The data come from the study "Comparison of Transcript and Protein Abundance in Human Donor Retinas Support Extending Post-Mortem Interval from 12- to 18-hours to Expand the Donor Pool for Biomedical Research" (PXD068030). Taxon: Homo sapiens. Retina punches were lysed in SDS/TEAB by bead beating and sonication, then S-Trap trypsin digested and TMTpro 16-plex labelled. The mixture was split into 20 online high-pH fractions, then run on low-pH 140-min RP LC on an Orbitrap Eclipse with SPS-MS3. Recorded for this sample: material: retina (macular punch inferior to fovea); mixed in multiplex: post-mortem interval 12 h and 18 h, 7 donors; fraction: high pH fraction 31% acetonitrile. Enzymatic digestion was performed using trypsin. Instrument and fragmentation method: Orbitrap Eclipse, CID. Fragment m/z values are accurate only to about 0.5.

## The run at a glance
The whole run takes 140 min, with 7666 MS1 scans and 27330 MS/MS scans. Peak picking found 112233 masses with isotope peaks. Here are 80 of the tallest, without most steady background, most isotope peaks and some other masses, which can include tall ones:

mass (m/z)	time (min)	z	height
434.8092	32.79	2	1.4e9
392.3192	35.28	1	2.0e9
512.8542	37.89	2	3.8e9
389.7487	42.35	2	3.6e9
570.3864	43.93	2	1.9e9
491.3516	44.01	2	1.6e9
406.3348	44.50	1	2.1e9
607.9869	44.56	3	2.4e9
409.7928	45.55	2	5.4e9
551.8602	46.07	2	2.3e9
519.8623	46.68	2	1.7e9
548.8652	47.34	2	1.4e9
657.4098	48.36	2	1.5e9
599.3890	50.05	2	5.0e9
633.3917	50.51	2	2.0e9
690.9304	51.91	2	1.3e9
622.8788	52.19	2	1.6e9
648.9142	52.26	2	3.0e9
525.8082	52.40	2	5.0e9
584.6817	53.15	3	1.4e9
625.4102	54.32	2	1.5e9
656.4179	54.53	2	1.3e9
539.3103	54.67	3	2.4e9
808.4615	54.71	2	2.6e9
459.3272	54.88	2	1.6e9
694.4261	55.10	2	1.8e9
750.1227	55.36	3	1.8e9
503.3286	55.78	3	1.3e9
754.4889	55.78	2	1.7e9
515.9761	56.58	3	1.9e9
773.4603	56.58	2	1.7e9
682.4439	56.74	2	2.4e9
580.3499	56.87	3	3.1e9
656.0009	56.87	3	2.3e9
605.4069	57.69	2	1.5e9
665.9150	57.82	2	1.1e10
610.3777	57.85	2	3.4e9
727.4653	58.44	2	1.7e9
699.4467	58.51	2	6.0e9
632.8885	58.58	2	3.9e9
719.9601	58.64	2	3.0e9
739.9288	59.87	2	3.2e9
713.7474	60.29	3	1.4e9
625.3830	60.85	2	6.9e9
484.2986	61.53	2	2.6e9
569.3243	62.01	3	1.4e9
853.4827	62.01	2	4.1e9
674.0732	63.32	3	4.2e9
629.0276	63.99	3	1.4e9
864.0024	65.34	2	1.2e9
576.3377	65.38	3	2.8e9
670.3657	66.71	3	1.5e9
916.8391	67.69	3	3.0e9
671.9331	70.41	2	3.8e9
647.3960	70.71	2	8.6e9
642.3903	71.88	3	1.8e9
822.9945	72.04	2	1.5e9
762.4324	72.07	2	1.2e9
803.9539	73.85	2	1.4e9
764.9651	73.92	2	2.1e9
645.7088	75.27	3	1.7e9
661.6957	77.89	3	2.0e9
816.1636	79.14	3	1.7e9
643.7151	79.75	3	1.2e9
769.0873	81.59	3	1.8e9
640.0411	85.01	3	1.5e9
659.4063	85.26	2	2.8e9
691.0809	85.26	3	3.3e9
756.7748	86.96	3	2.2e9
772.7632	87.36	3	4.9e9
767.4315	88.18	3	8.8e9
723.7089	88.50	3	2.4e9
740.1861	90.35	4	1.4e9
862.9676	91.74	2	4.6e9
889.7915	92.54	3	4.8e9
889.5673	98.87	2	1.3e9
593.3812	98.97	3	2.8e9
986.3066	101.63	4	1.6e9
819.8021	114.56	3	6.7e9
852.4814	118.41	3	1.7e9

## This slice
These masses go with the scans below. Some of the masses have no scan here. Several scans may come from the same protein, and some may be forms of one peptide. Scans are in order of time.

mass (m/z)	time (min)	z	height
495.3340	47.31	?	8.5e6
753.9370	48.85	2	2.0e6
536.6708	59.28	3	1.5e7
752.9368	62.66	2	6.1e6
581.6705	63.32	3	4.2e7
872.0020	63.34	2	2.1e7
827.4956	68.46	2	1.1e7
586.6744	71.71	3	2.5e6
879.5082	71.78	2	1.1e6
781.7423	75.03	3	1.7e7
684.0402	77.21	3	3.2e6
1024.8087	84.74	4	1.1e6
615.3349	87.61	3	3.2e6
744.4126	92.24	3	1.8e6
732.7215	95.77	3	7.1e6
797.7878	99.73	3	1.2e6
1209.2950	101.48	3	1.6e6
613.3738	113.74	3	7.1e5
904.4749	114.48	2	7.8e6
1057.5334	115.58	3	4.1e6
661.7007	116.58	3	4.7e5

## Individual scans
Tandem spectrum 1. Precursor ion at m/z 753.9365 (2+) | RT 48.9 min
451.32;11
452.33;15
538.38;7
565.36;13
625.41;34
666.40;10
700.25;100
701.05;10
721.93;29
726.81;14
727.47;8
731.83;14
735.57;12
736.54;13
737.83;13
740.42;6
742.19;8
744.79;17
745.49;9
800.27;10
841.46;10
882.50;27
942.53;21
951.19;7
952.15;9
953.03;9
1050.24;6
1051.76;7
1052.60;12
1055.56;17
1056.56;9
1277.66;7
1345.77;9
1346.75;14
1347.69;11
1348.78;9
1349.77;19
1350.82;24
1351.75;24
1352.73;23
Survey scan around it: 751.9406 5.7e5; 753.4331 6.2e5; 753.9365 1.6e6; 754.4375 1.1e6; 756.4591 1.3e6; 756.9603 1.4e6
Top hit: (+304.21)-FITTDSSK(+304.21)
Conf.: near certain
Fragment ions:
451.32;11 <y1>
452.33;15 <b1>
538.38;7 <y2>
565.36;13 <b2>
625.41;34 <y3>
666.40;10 <b3>
700.25;100 <?>
701.05;10 <?>
721.93;29 <?>
726.81;14 <?>
727.47;8 <?>
731.83;14 <?>
735.57;12 <?>
736.54;13 <?>
737.83;13 <?>
740.42;6 <y4>
742.19;8 <?>
744.79;17 <prec-H2O 2+>
745.49;9 <?>
800.27;10 <?>
841.46;10 <y5>
882.50;27 <b5>
942.53;21 <y6>
951.19;7 <?>
952.15;9 <?>
953.03;9 <?>
1050.24;6 <?>
1051.76;7 <?>
1052.60;12 <?>
1055.56;17 <y7>
1056.56;9 <b7>
1277.66;7 <?>
1345.77;9 <?>
1346.75;14 <?>
1347.69;11 <?>
1348.78;9 <?>
1349.77;19 <?>
1350.82;24 <?>
1351.75;24 <?>
1352.73;23 <?>

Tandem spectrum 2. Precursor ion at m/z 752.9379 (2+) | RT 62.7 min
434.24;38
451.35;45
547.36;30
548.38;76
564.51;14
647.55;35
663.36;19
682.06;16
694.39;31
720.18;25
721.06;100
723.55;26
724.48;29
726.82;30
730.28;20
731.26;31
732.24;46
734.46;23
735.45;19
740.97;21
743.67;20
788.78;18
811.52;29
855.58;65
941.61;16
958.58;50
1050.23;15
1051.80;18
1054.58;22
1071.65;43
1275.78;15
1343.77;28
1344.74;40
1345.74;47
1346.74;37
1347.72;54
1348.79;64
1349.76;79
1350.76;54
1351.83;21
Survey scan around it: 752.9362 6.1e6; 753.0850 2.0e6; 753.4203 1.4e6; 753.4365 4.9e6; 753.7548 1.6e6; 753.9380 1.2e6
Top hit: (+304.21)-EIFSC(+57.02)IK(+304.21)
Conf.: near certain
Fragment ions:
434.24;38 <b1>
451.35;45 <y1>
547.36;30 <b2>
548.38;76 <?>
564.51;14 <y2>
647.55;35 <?>
663.36;19 <?>
682.06;16 <?>
694.39;31 <b3>
720.18;25 <?>
721.06;100 <?>
723.55;26 <?>
724.48;29 <y3>
726.82;30 <?>
730.28;20 <?>
731.26;31 <?>
732.24;46 <?>
734.46;23 <?>
735.45;19 <?>
740.97;21 <?>
743.67;20 <?>
788.78;18 <?>
811.52;29 <y4>
855.58;65 <?>
941.61;16 <b5 or y5-NH3>
958.58;50 <y5>
1050.23;15 <?>
1051.80;18 <?>
1054.58;22 <b6>
1071.65;43 <y6>
1275.78;15 <?>
1343.77;28 <?>
1344.74;40 <?>
1345.74;47 <?>
1346.74;37 <?>
1347.72;54 <?>
1348.79;64 <?>
1349.76;79 <?>
1350.76;54 <?>
1351.83;21 <?>

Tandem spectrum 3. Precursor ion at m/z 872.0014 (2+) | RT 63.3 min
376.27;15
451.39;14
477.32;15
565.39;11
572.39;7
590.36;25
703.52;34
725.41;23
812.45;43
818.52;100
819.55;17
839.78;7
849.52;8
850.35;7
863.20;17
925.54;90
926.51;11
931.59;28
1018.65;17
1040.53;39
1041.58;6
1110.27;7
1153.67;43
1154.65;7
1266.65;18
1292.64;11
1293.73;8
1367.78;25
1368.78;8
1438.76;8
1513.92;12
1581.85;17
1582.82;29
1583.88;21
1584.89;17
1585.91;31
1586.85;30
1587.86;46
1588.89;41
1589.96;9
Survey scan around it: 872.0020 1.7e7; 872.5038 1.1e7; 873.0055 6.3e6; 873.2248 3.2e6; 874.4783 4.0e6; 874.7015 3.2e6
Top hit: (+304.21)-ATILDLSC(+57.02)NK(+304.21)
Conf.: near certain
Fragment ions:
376.27;15 <b1>
451.39;14 <y1>
477.32;15 <b2>
565.39;11 <y2>
572.39;7 <b3-H2O>
590.36;25 <b3>
703.52;34 <b4>
725.41;23 <y3>
812.45;43 <y4>
818.52;100 <b5>
819.55;17 <b5 isotope>
839.78;7 <?>
849.52;8 <?>
850.35;7 <?>
863.20;17 <prec-H2O 2+>
925.54;90 <y5>
926.51;11 <y5 isotope>
931.59;28 <b6>
1018.65;17 <b7>
1040.53;39 <y6>
1041.58;6 <y6 isotope>
1110.27;7 <?>
1153.67;43 <y7>
1154.65;7 <y7 isotope>
1266.65;18 <y8>
1292.64;11 <b9>
1293.73;8 <b9 isotope>
1367.78;25 <y9>
1368.78;8 <y9 isotope>
1438.76;8 <?>
1513.92;12 <?>
1581.85;17 <?>
1582.82;29 <?>
1583.88;21 <?>
1584.89;17 <?>
1585.91;31 <?>
1586.85;30 <?>
1587.86;46 <?>
1588.89;41 <?>
1589.96;9 <?>

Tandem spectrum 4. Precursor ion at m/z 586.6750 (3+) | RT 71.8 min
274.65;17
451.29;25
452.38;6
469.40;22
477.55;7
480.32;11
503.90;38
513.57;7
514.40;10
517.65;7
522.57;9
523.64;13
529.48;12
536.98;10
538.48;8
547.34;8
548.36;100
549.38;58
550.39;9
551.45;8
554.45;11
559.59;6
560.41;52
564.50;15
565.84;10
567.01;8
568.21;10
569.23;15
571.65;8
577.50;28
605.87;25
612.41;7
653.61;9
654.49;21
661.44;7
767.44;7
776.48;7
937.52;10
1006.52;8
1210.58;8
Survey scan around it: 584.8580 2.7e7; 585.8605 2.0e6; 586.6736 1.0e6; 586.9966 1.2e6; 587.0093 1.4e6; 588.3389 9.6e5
Top hit: (+304.21)-DAYIGLC(+57.02)LPK(+304.21)
Conf.: near certain
Fragment ions:
274.65;17 <y2 2+>
451.29;25 <y1>
452.38;6 <y1 isotope>
469.40;22 <b6 2+>
477.55;7 <?>
480.32;11 <?>
503.90;38 <?>
513.57;7 <?>
514.40;10 <?>
517.65;7 <?>
522.57;9 <?>
523.64;13 <?>
529.48;12 <?>
536.98;10 <?>
538.48;8 <?>
547.34;8 <?>
548.36;100 <y2>
549.38;58 <?>
550.39;9 <?>
551.45;8 <?>
554.45;11 <?>
559.59;6 <?>
560.41;52 <?>
564.50;15 <?>
565.84;10 <?>
567.01;8 <?>
568.21;10 <?>
569.23;15 <?>
571.65;8 <?>
577.50;28 <?>
605.87;25 <b8 2+>
612.41;7 <?>
653.61;9 <?>
654.49;21 <b9 2+ or b3>
661.44;7 <y3>
767.44;7 <b4>
776.48;7 <?>
937.52;10 <b6>
1006.52;8 <?>
1210.58;8 <b8>

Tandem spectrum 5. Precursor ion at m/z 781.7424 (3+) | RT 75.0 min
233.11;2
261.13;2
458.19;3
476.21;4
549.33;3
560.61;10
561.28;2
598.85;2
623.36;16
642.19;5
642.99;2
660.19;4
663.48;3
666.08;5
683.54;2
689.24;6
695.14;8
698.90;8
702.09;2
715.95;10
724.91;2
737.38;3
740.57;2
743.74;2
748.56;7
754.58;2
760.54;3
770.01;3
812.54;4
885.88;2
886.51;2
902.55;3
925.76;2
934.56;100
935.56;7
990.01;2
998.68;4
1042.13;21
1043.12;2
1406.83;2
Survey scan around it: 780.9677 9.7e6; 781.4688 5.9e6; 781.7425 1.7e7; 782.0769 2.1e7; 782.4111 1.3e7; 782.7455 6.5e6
Top hit: FLSQPFQVAEVFTGHM(+15.99)GK(+304.21)
Conf.: near certain
Fragment ions:
233.11;2 <?>
261.13;2 <b2>
458.19;3 <b4-H2O>
476.21;4 <b4>
549.33;3 <y7 2+>
560.61;10 <?>
561.28;2 <?>
598.85;2 <y8 2+>
623.36;16 <y14 3+>
642.19;5 <?>
642.99;2 <?>
660.19;4 <?>
663.48;3 <y9 2+>
666.08;5 <y15 3+>
683.54;2 <?>
689.24;6 <?>
695.14;8 <y16 3+>
698.90;8 <y10 2+>
702.09;2 <?>
715.95;10 <?>
724.91;2 <?>
737.38;3 <?>
740.57;2 <?>
743.74;2 <?>
748.56;7 <y11 2+>
754.58;2 <?>
760.54;3 <?>
770.01;3 <?>
812.54;4 <y12 2+>
885.88;2 <y13 2+>
886.51;2 <?>
902.55;3 <?>
925.76;2 <?>
934.56;100 <y14 2+>
935.56;7 <?>
990.01;2 <?>
998.68;4 <y15 2+>
1042.13;21 <y16 2+>
1043.12;2 <?>
1406.83;2 <?>

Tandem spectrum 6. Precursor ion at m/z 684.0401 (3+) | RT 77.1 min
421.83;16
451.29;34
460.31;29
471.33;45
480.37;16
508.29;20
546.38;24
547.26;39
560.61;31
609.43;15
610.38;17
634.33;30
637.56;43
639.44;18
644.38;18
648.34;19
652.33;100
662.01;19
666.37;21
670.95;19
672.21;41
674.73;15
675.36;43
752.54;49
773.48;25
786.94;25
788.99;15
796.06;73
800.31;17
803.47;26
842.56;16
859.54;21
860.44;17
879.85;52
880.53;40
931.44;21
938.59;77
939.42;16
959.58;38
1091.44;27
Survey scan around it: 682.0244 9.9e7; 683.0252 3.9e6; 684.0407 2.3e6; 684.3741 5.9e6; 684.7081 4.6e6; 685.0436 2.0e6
Top hit: (+304.21)-ILLESVC(+57.02)QQQSWVR
Conf.: near certain
Fragment ions:
421.83;16 <?>
451.29;34 <?>
460.31;29 <y3>
471.33;45 <?>
480.37;16 <?>
508.29;20 <?>
546.38;24 <y8 2+>
547.26;39 <y4>
560.61;31 <b7 2+>
609.43;15 <?>
610.38;17 <?>
634.33;30 <?>
637.56;43 <?>
639.44;18 <y10 2+>
644.38;18 <b3>
648.34;19 <?>
652.33;100 <?>
662.01;19 <?>
666.37;21 <?>
670.95;19 <?>
672.21;41 <?>
674.73;15 <?>
675.36;43 <y5>
752.54;49 <b10 2+>
773.48;25 <b4>
786.94;25 <b11-H2O 2+>
788.99;15 <?>
796.06;73 <b11 2+>
800.31;17 <?>
803.47;26 <y6>
842.56;16 <b5-H2O>
859.54;21 <?>
860.44;17 <?>
879.85;52 <b12-H2O 2+>
880.53;40 <?>
931.44;21 <y7>
938.59;77 <b13 2+>
939.42;16 <?>
959.58;38 <b6>
1091.44;27 <y8>

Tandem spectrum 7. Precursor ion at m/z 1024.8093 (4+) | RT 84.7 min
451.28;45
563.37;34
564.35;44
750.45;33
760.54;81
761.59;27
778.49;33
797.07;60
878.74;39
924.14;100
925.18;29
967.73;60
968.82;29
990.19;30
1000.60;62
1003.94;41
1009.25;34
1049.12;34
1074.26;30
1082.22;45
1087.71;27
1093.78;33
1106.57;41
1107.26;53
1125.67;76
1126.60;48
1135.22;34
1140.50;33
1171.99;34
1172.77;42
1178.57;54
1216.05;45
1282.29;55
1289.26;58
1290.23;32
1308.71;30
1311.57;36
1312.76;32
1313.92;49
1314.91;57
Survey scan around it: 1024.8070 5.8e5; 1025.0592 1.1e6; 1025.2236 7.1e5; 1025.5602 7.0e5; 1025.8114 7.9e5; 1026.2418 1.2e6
Top hit: (+304.21)-SRPAMYDVSPIAYEDYSPDDK(+304.21)PLVTLIK(+304.21)
Conf.: near certain
Fragment ions:
451.28;45 <y1>
563.37;34 <b7 2+>
564.35;44 <y2>
750.45;33 <?>
760.54;81 <?>
761.59;27 <?>
778.49;33 <y4>
797.07;60 <b12 2+>
878.74;39 <b13 2+>
924.14;100 <?>
925.18;29 <?>
967.73;60 <y12 2+>
968.82;29 <?>
990.19;30 <?>
1000.60;62 <b15 2+>
1003.94;41 <b21 3+>
1009.25;34 <?>
1049.12;34 <?>
1074.26;30 <b23 3+>
1082.22;45 <b16 2+>
1087.71;27 <y7>
1093.78;33 <?>
1106.57;41 <y14 2+>
1107.26;53 <?>
1125.67;76 <b17 2+ or b7>
1126.60;48 <?>
1135.22;34 <?>
1140.50;33 <?>
1171.99;34 <?>
1172.77;42 <?>
1178.57;54 <b26 3+>
1216.05;45 <b27 3+>
1282.29;55 <?>
1289.26;58 <b20 2+>
1290.23;32 <?>
1308.71;30 <?>
1311.57;36 <b9>
1312.76;32 <b9 isotope>
1313.92;49 <?>
1314.91;57 <?>

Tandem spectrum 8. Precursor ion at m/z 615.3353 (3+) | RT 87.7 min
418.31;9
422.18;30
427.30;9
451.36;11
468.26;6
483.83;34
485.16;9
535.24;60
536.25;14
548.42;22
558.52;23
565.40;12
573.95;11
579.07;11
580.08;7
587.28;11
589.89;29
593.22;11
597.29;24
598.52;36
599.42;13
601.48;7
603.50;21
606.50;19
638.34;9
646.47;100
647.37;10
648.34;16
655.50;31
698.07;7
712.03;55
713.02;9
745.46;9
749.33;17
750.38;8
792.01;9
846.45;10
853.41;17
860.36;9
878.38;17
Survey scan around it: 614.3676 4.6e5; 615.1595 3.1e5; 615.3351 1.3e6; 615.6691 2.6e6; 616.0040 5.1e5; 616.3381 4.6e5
Top hit: (+304.21)-GIYSQLETLIC(+57.02)SR
Conf.: near certain
Fragment ions:
418.31;9 <?>
422.18;30 <y3>
427.30;9 <?>
451.36;11 <?>
468.26;6 <?>
483.83;34 <b6 2+>
485.16;9 <?>
535.24;60 <y4>
536.25;14 <y4 isotope>
548.42;22 <b7 2+>
558.52;23 <?>
565.40;12 <?>
573.95;11 <?>
579.07;11 <?>
580.08;7 <?>
587.28;11 <?>
589.89;29 <b8-H2O 2+>
593.22;11 <?>
597.29;24 <?>
598.52;36 <b8 2+>
599.42;13 <?>
601.48;7 <?>
603.50;21 <?>
606.50;19 <?>
638.34;9 <b3>
646.47;100 <b9-H2O 2+>
647.37;10 <?>
648.34;16 <y5>
655.50;31 <b9 2+>
698.07;7 <?>
712.03;55 <b10 2+>
713.02;9 <?>
745.46;9 <?>
749.33;17 <y6>
750.38;8 <y6 isotope>
792.01;9 <b11 2+>
846.45;10 <?>
853.41;17 <b5>
860.36;9 <?>
878.38;17 <y7>

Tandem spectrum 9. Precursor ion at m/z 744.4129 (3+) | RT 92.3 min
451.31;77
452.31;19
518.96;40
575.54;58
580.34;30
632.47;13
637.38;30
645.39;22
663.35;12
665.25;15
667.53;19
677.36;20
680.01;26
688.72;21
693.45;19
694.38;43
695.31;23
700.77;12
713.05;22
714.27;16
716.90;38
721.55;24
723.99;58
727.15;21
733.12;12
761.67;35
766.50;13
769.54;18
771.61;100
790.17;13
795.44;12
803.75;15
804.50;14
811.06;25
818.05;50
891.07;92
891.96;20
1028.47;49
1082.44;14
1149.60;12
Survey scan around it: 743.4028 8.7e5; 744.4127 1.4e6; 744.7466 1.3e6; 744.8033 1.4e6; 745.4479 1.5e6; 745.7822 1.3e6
Top hit: (+304.21)-IYVENLIDC(+57.02)LNEK(+304.21)
Conf.: very likely
Fragment ions:
451.31;77 <y1>
452.31;19 <y1 isotope>
518.96;40 <b6 2+>
575.54;58 <b7 2+>
580.34;30 <y2>
632.47;13 <?>
637.38;30 <?>
645.39;22 <?>
663.35;12 <?>
665.25;15 <?>
667.53;19 <?>
677.36;20 <y3-NH3>
680.01;26 <?>
688.72;21 <?>
693.45;19 <?>
694.38;43 <y3>
695.31;23 <y3 isotope>
700.77;12 <?>
713.05;22 <b9 2+>
714.27;16 <?>
716.90;38 <?>
721.55;24 <?>
723.99;58 <?>
727.15;21 <?>
733.12;12 <?>
761.67;35 <?>
766.50;13 <?>
769.54;18 <b10 2+>
771.61;100 <?>
790.17;13 <?>
795.44;12 <?>
803.75;15 <?>
804.50;14 <?>
811.06;25 <?>
818.05;50 <?>
891.07;92 <b12 2+>
891.96;20 <?>
1028.47;49 <?>
1082.44;14 <y6>
1149.60;12 <b7>

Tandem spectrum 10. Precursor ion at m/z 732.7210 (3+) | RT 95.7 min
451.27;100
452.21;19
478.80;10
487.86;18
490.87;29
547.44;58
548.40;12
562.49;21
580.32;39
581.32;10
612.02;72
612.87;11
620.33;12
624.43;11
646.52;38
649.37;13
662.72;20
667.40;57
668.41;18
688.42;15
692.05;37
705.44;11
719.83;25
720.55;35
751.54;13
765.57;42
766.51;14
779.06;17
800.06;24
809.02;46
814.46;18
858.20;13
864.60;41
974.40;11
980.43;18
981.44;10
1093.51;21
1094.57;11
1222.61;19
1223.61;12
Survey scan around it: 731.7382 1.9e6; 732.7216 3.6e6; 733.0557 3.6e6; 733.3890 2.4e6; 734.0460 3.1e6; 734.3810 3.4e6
Top hit: (+304.21)-GYVQDLLEC(+57.02)FSEK(+304.21)
Conf.: near certain
Fragment ions:
451.27;100 <y1>
452.21;19 <y1 isotope>
478.80;10 <?>
487.86;18 <y5 2+>
490.87;29 <b6 2+>
547.44;58 <b7 2+>
548.40;12 <?>
562.49;21 <?>
580.32;39 <y2>
581.32;10 <y2 isotope>
612.02;72 <b8 2+>
612.87;11 <?>
620.33;12 <?>
624.43;11 <b3>
646.52;38 <?>
649.37;13 <y3-H2O>
662.72;20 <?>
667.40;57 <y3>
668.41;18 <y3 isotope>
688.42;15 <?>
692.05;37 <b9 2+>
705.44;11 <?>
719.83;25 <?>
720.55;35 <?>
751.54;13 <?>
765.57;42 <b10 2+>
766.51;14 <?>
779.06;17 <?>
800.06;24 <b11-H2O 2+>
809.02;46 <b11 2+>
814.46;18 <y4>
858.20;13 <?>
864.60;41 <b12-H2O 2+>
974.40;11 <y5>
980.43;18 <b6>
981.44;10 <b6 isotope>
1093.51;21 <b7>
1094.57;11 <b7 isotope>
1222.61;19 <b8>
1223.61;12 <b8 isotope>

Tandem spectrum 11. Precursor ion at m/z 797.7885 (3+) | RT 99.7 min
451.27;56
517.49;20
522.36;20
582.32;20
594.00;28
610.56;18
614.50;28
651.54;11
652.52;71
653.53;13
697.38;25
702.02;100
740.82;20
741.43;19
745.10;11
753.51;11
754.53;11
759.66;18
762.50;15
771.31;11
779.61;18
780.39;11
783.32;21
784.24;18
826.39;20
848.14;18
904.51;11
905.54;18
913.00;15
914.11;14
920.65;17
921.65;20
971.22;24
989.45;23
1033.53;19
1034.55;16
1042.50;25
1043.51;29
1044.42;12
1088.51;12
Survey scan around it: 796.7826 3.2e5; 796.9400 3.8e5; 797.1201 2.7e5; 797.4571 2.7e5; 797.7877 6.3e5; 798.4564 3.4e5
Top hit: (+304.21)-VLPAVGISYVVYEN(+0.98)MK(+304.21)
Conf.: near certain
Fragment ions:
451.27;56 <y1>
517.49;20 <?>
522.36;20 <?>
582.32;20 <y2>
594.00;28 <?>
610.56;18 <?>
614.50;28 <b3>
651.54;11 <?>
652.52;71 <b10 2+>
653.53;13 <?>
697.38;25 <y3>
702.02;100 <b11 2+>
740.82;20 <?>
741.43;19 <?>
745.10;11 <?>
753.51;11 <?>
754.53;11 <?>
759.66;18 <?>
762.50;15 <?>
771.31;11 <?>
779.61;18 <?>
780.39;11 <?>
783.32;21 <?>
784.24;18 <?>
826.39;20 <y4>
848.14;18 <b13 2+>
904.51;11 <?>
905.54;18 <b14 2+>
913.00;15 <?>
914.11;14 <?>
920.65;17 <?>
921.65;20 <?>
971.22;24 <b15 2+>
989.45;23 <y5>
1033.53;19 <?>
1034.55;16 <?>
1042.50;25 <?>
1043.51;29 <?>
1044.42;12 <?>
1088.51;12 <y6>

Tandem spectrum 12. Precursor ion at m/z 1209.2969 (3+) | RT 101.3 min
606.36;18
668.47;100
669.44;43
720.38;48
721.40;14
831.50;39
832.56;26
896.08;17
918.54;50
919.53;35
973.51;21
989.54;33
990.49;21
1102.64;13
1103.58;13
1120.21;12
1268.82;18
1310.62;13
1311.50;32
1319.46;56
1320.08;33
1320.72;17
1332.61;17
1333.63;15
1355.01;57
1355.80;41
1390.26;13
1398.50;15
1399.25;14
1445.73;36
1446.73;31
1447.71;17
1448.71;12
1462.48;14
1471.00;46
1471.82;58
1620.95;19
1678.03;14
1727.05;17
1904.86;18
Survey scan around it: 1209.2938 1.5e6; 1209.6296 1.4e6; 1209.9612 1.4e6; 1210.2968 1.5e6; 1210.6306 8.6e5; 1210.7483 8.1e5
Top hit: (+304.21)-DSVNPGVM(+15.99)VLLGC(+57.02)GALSSTC(+57.02)GQLASYPLALVR
Conf.: very likely
Fragment ions:
606.36;18 <b3>
668.47;100 <y6>
669.44;43 <y6 isotope>
720.38;48 <b4>
721.40;14 <b4 isotope>
831.50;39 <y7>
832.56;26 <y7 isotope>
896.08;17 <b15 2+>
918.54;50 <y8>
919.53;35 <y8 isotope>
973.51;21 <b7>
989.54;33 <y9>
990.49;21 <y9 isotope>
1102.64;13 <y10>
1103.58;13 <?>
1120.21;12 <?>
1268.82;18 <?>
1310.62;13 <b23-H2O 2+ or b23-NH3 2+>
1311.50;32 <?>
1319.46;56 <b23 2+>
1320.08;33 <?>
1320.72;17 <?>
1332.61;17 <b10>
1333.63;15 <b10 isotope>
1355.01;57 <b24 2+>
1355.80;41 <?>
1390.26;13 <?>
1398.50;15 <b25 2+>
1399.25;14 <?>
1445.73;36 <b11>
1446.73;31 <b11 isotope>
1447.71;17 <?>
1448.71;12 <?>
1462.48;14 <?>
1471.00;46 <b26-H2O 2+>
1471.82;58 <?>
1620.95;19 <?>
1678.03;14 <?>
1727.05;17 <?>
1904.86;18 <?>

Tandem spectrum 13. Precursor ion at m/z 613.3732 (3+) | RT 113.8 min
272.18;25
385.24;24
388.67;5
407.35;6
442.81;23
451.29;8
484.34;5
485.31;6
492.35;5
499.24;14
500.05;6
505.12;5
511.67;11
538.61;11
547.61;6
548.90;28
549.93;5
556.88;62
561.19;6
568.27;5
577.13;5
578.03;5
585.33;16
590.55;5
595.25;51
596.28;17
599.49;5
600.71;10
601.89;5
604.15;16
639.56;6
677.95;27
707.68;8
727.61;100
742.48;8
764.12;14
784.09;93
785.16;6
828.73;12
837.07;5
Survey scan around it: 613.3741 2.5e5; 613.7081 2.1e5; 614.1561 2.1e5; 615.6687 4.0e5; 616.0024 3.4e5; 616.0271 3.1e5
Top hit: (+304.21)-GPQLLALVEEVLPR
Conf.: very likely
Fragment ions:
272.18;25 <y2>
385.24;24 <y3>
388.67;5 <?>
407.35;6 <?>
442.81;23 <b6 2+>
451.29;8 <?>
484.34;5 <y4>
485.31;6 <?>
492.35;5 <?>
499.24;14 <b7 2+>
500.05;6 <?>
505.12;5 <?>
511.67;11 <?>
538.61;11 <?>
547.61;6 <?>
548.90;28 <b8 2+>
549.93;5 <?>
556.88;62 <?>
561.19;6 <?>
568.27;5 <?>
577.13;5 <?>
578.03;5 <?>
585.33;16 <?>
590.55;5 <?>
595.25;51 <?>
596.28;17 <?>
599.49;5 <?>
600.71;10 <?>
601.89;5 <?>
604.15;16 <?>
639.56;6 <?>
677.95;27 <b10 2+>
707.68;8 <?>
727.61;100 <b11 2+>
742.48;8 <y6>
764.12;14 <?>
784.09;93 <b12 2+>
785.16;6 <?>
828.73;12 <?>
837.07;5 <?>

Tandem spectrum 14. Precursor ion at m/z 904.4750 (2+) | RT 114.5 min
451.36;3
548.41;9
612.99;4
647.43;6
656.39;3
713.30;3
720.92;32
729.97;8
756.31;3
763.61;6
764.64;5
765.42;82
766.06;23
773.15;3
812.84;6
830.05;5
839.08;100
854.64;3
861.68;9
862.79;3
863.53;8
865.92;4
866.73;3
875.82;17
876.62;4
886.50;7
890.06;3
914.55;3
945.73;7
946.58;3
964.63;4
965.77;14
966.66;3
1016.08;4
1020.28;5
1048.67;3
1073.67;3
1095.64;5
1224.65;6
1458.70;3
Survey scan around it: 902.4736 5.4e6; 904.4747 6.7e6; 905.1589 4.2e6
Top hit: (+304.21)-LSASSLTMESFAFL
Conf.: very likely
Fragment ions:
451.36;3 <?>
548.41;9 <a3>
612.99;4 <?>
647.43;6 <?>
656.39;3 <?>
713.30;3 <y6>
720.92;32 <?>
729.97;8 <?>
756.31;3 <?>
763.61;6 <?>
764.64;5 <?>
765.42;82 <?>
766.06;23 <?>
773.15;3 <?>
812.84;6 <?>
830.05;5 <?>
839.08;100 <?>
854.64;3 <?>
861.68;9 <?>
862.79;3 <?>
863.53;8 <b6>
865.92;4 <?>
866.73;3 <?>
875.82;17 <?>
876.62;4 <?>
886.50;7 <?>
890.06;3 <?>
914.55;3 <?>
945.73;7 <?>
946.58;3 <?>
964.63;4 <b7>
965.77;14 <?>
966.66;3 <?>
1016.08;4 <?>
1020.28;5 <?>
1048.67;3 <?>
1073.67;3 <?>
1095.64;5 <b8>
1224.65;6 <b9>
1458.70;3 <b11>

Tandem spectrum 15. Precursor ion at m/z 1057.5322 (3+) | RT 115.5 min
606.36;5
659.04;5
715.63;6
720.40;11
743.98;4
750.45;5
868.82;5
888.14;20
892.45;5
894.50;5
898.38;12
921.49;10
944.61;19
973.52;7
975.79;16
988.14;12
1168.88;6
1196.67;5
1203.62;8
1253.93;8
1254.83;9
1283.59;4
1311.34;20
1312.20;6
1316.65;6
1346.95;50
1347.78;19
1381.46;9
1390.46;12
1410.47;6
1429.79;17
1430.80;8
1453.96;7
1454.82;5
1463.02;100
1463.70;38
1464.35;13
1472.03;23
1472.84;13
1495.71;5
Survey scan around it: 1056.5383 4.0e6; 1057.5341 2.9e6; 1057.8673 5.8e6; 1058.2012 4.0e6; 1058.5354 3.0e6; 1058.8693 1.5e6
Against scan 12, the neutral mass is about 455.29 Da lighter. Shared peaks include scan 12's b3, b4 and b7.
Top hit: (+304.21)-DSVNPGVMVLLGC(+57.02)GALSSTC(+57.02)GQLASYPL
Conf.: very likely
Fragment ions:
606.36;5 <b3>
659.04;5 <?>
715.63;6 <?>
720.40;11 <b4>
743.98;4 <?>
750.45;5 <?>
868.82;5 <?>
888.14;20 <b15 2+>
892.45;5 <?>
894.50;5 <?>
898.38;12 <?>
921.49;10 <?>
944.61;19 <b16 2+>
973.52;7 <b7>
975.79;16 <?>
988.14;12 <b17 2+>
1168.88;6 <?>
1196.67;5 <y11>
1203.62;8 <b9>
1253.93;8 <?>
1254.83;9 <b22 2+>
1283.59;4 <y12>
1311.34;20 <b23 2+>
1312.20;6 <?>
1316.65;6 <b10>
1346.95;50 <b24 2+>
1347.78;19 <?>
1381.46;9 <b25-H2O 2+>
1390.46;12 <b25 2+>
1410.47;6 <?>
1429.79;17 <b11>
1430.80;8 <b11 isotope>
1453.96;7 <?>
1454.82;5 <?>
1463.02;100 <b26-H2O 2+>
1463.70;38 <?>
1464.35;13 <?>
1472.03;23 <b26 2+>
1472.84;13 <?>
1495.71;5 <?>

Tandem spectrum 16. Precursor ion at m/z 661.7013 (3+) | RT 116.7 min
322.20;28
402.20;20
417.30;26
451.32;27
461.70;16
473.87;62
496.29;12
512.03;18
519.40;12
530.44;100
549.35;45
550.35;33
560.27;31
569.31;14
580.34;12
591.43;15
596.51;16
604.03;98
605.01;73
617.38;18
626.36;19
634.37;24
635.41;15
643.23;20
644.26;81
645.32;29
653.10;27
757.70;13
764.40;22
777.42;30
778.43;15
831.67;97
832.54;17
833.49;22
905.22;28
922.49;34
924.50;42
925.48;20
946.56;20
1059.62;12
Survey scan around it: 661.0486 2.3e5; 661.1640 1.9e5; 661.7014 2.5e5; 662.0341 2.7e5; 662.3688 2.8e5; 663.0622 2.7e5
Top hit: (+304.21)-EGQDVLLFIDNIFR
Conf.: very likely
Fragment ions:
322.20;28 <y2>
402.20;20 <?>
417.30;26 <y3-H2O or b5 2+>
451.32;27 <?>
461.70;16 <?>
473.87;62 <b6 2+>
496.29;12 <?>
512.03;18 <?>
519.40;12 <y8 2+>
530.44;100 <b7 2+>
549.35;45 <y4>
550.35;33 <?>
560.27;31 <?>
569.31;14 <?>
580.34;12 <?>
591.43;15 <a3>
596.51;16 <?>
604.03;98 <b8 2+>
605.01;73 <?>
617.38;18 <?>
626.36;19 <?>
634.37;24 <?>
635.41;15 <?>
643.23;20 <?>
644.26;81 <?>
645.32;29 <?>
653.10;27 <?>
757.70;13 <?>
764.40;22 <?>
777.42;30 <y6>
778.43;15 <y6 isotope>
831.67;97 <b12 2+>
832.54;17 <?>
833.49;22 <b5>
905.22;28 <b13 2+>
922.49;34 <?>
924.50;42 <y7>
925.48;20 <y7 isotope>
946.56;20 <b6>
1059.62;12 <b7>

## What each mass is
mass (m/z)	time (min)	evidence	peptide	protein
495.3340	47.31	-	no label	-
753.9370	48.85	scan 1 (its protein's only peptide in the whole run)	(+304.21)-FITTDSSK(+304.21)	KDM3B (rests on one peptide)
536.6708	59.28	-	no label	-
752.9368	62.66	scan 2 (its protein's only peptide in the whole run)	(+304.21)-EIFSC(+57.02)IK(+304.21)	CDR2 (rests on one peptide)
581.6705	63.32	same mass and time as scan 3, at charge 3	(+304.21)-ATILDLSC(+57.02)NK(+304.21)	LRRC59
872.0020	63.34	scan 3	(+304.21)-ATILDLSC(+57.02)NK(+304.21)	LRRC59
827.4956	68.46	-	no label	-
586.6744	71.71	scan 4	(+304.21)-DAYIGLC(+57.02)LPK(+304.21)	PAXBP1
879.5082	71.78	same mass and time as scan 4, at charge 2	(+304.21)-DAYIGLC(+57.02)LPK(+304.21)	PAXBP1
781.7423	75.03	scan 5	FLSQPFQVAEVFTGHM(+15.99)GK(+304.21)	ATP5F1B
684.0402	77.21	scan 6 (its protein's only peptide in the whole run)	(+304.21)-ILLESVC(+57.02)QQQSWVR	RASAL2 (rests on one peptide)
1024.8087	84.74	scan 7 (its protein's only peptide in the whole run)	(+304.21)-SRPAMYDVSPIAYEDYSPDDK(+304.21)PLVTLIK(+304.21)	DNER (rests on one peptide)
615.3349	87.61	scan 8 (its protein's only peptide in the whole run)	(+304.21)-GIYSQLETLIC(+57.02)SR	STK11IP (rests on one peptide)
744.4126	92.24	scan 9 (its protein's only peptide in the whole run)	(+304.21)-IYVENLIDC(+57.02)LNEK(+304.21)	GCFC2 (rests on one peptide)
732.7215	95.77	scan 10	(+304.21)-GYVQDLLEC(+57.02)FSEK(+304.21)	PAXBP1
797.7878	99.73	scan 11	(+304.21)-VLPAVGISYVVYEN(+0.98)MK(+304.21)	SLC25A24
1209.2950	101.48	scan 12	(+304.21)-DSVNPGVM(+15.99)VLLGC(+57.02)GALSSTC(+57.02)GQLASYPLALVR	SLC25A24
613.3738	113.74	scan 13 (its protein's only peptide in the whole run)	(+304.21)-GPQLLALVEEVLPR	PODXL2 (rests on one peptide)
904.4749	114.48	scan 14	(+304.21)-LSASSLTMESFAFL	HNRNPU
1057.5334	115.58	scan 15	(+304.21)-DSVNPGVMVLLGC(+57.02)GALSSTC(+57.02)GQLASYPL	SLC25A24
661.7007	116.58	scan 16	(+304.21)-EGQDVLLFIDNIFR	ATP5F1B

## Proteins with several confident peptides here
- Scans 4 and 10: 2 peptides of PAX3- and PAX7-binding protein 1 (PAXBP1, Q9Y5B6). These scans cover residues 449-461 and 615-624 of its 917 residues.
- Scans 5 and 16: 2 peptides of ATP synthase F(1) complex subunit beta, mitochondrial (ATP5F1B, P06576). These scans cover residues 297-310 and 463-480 of its 529 residues.
- Scans 11, 12 and 15: 3 peptides of Mitochondrial adenyl nucleotide antiporter SLC25A24 (SLC25A24, Q6NUK1). These scans cover residues 379-410 and 454-469 of its 477 residues.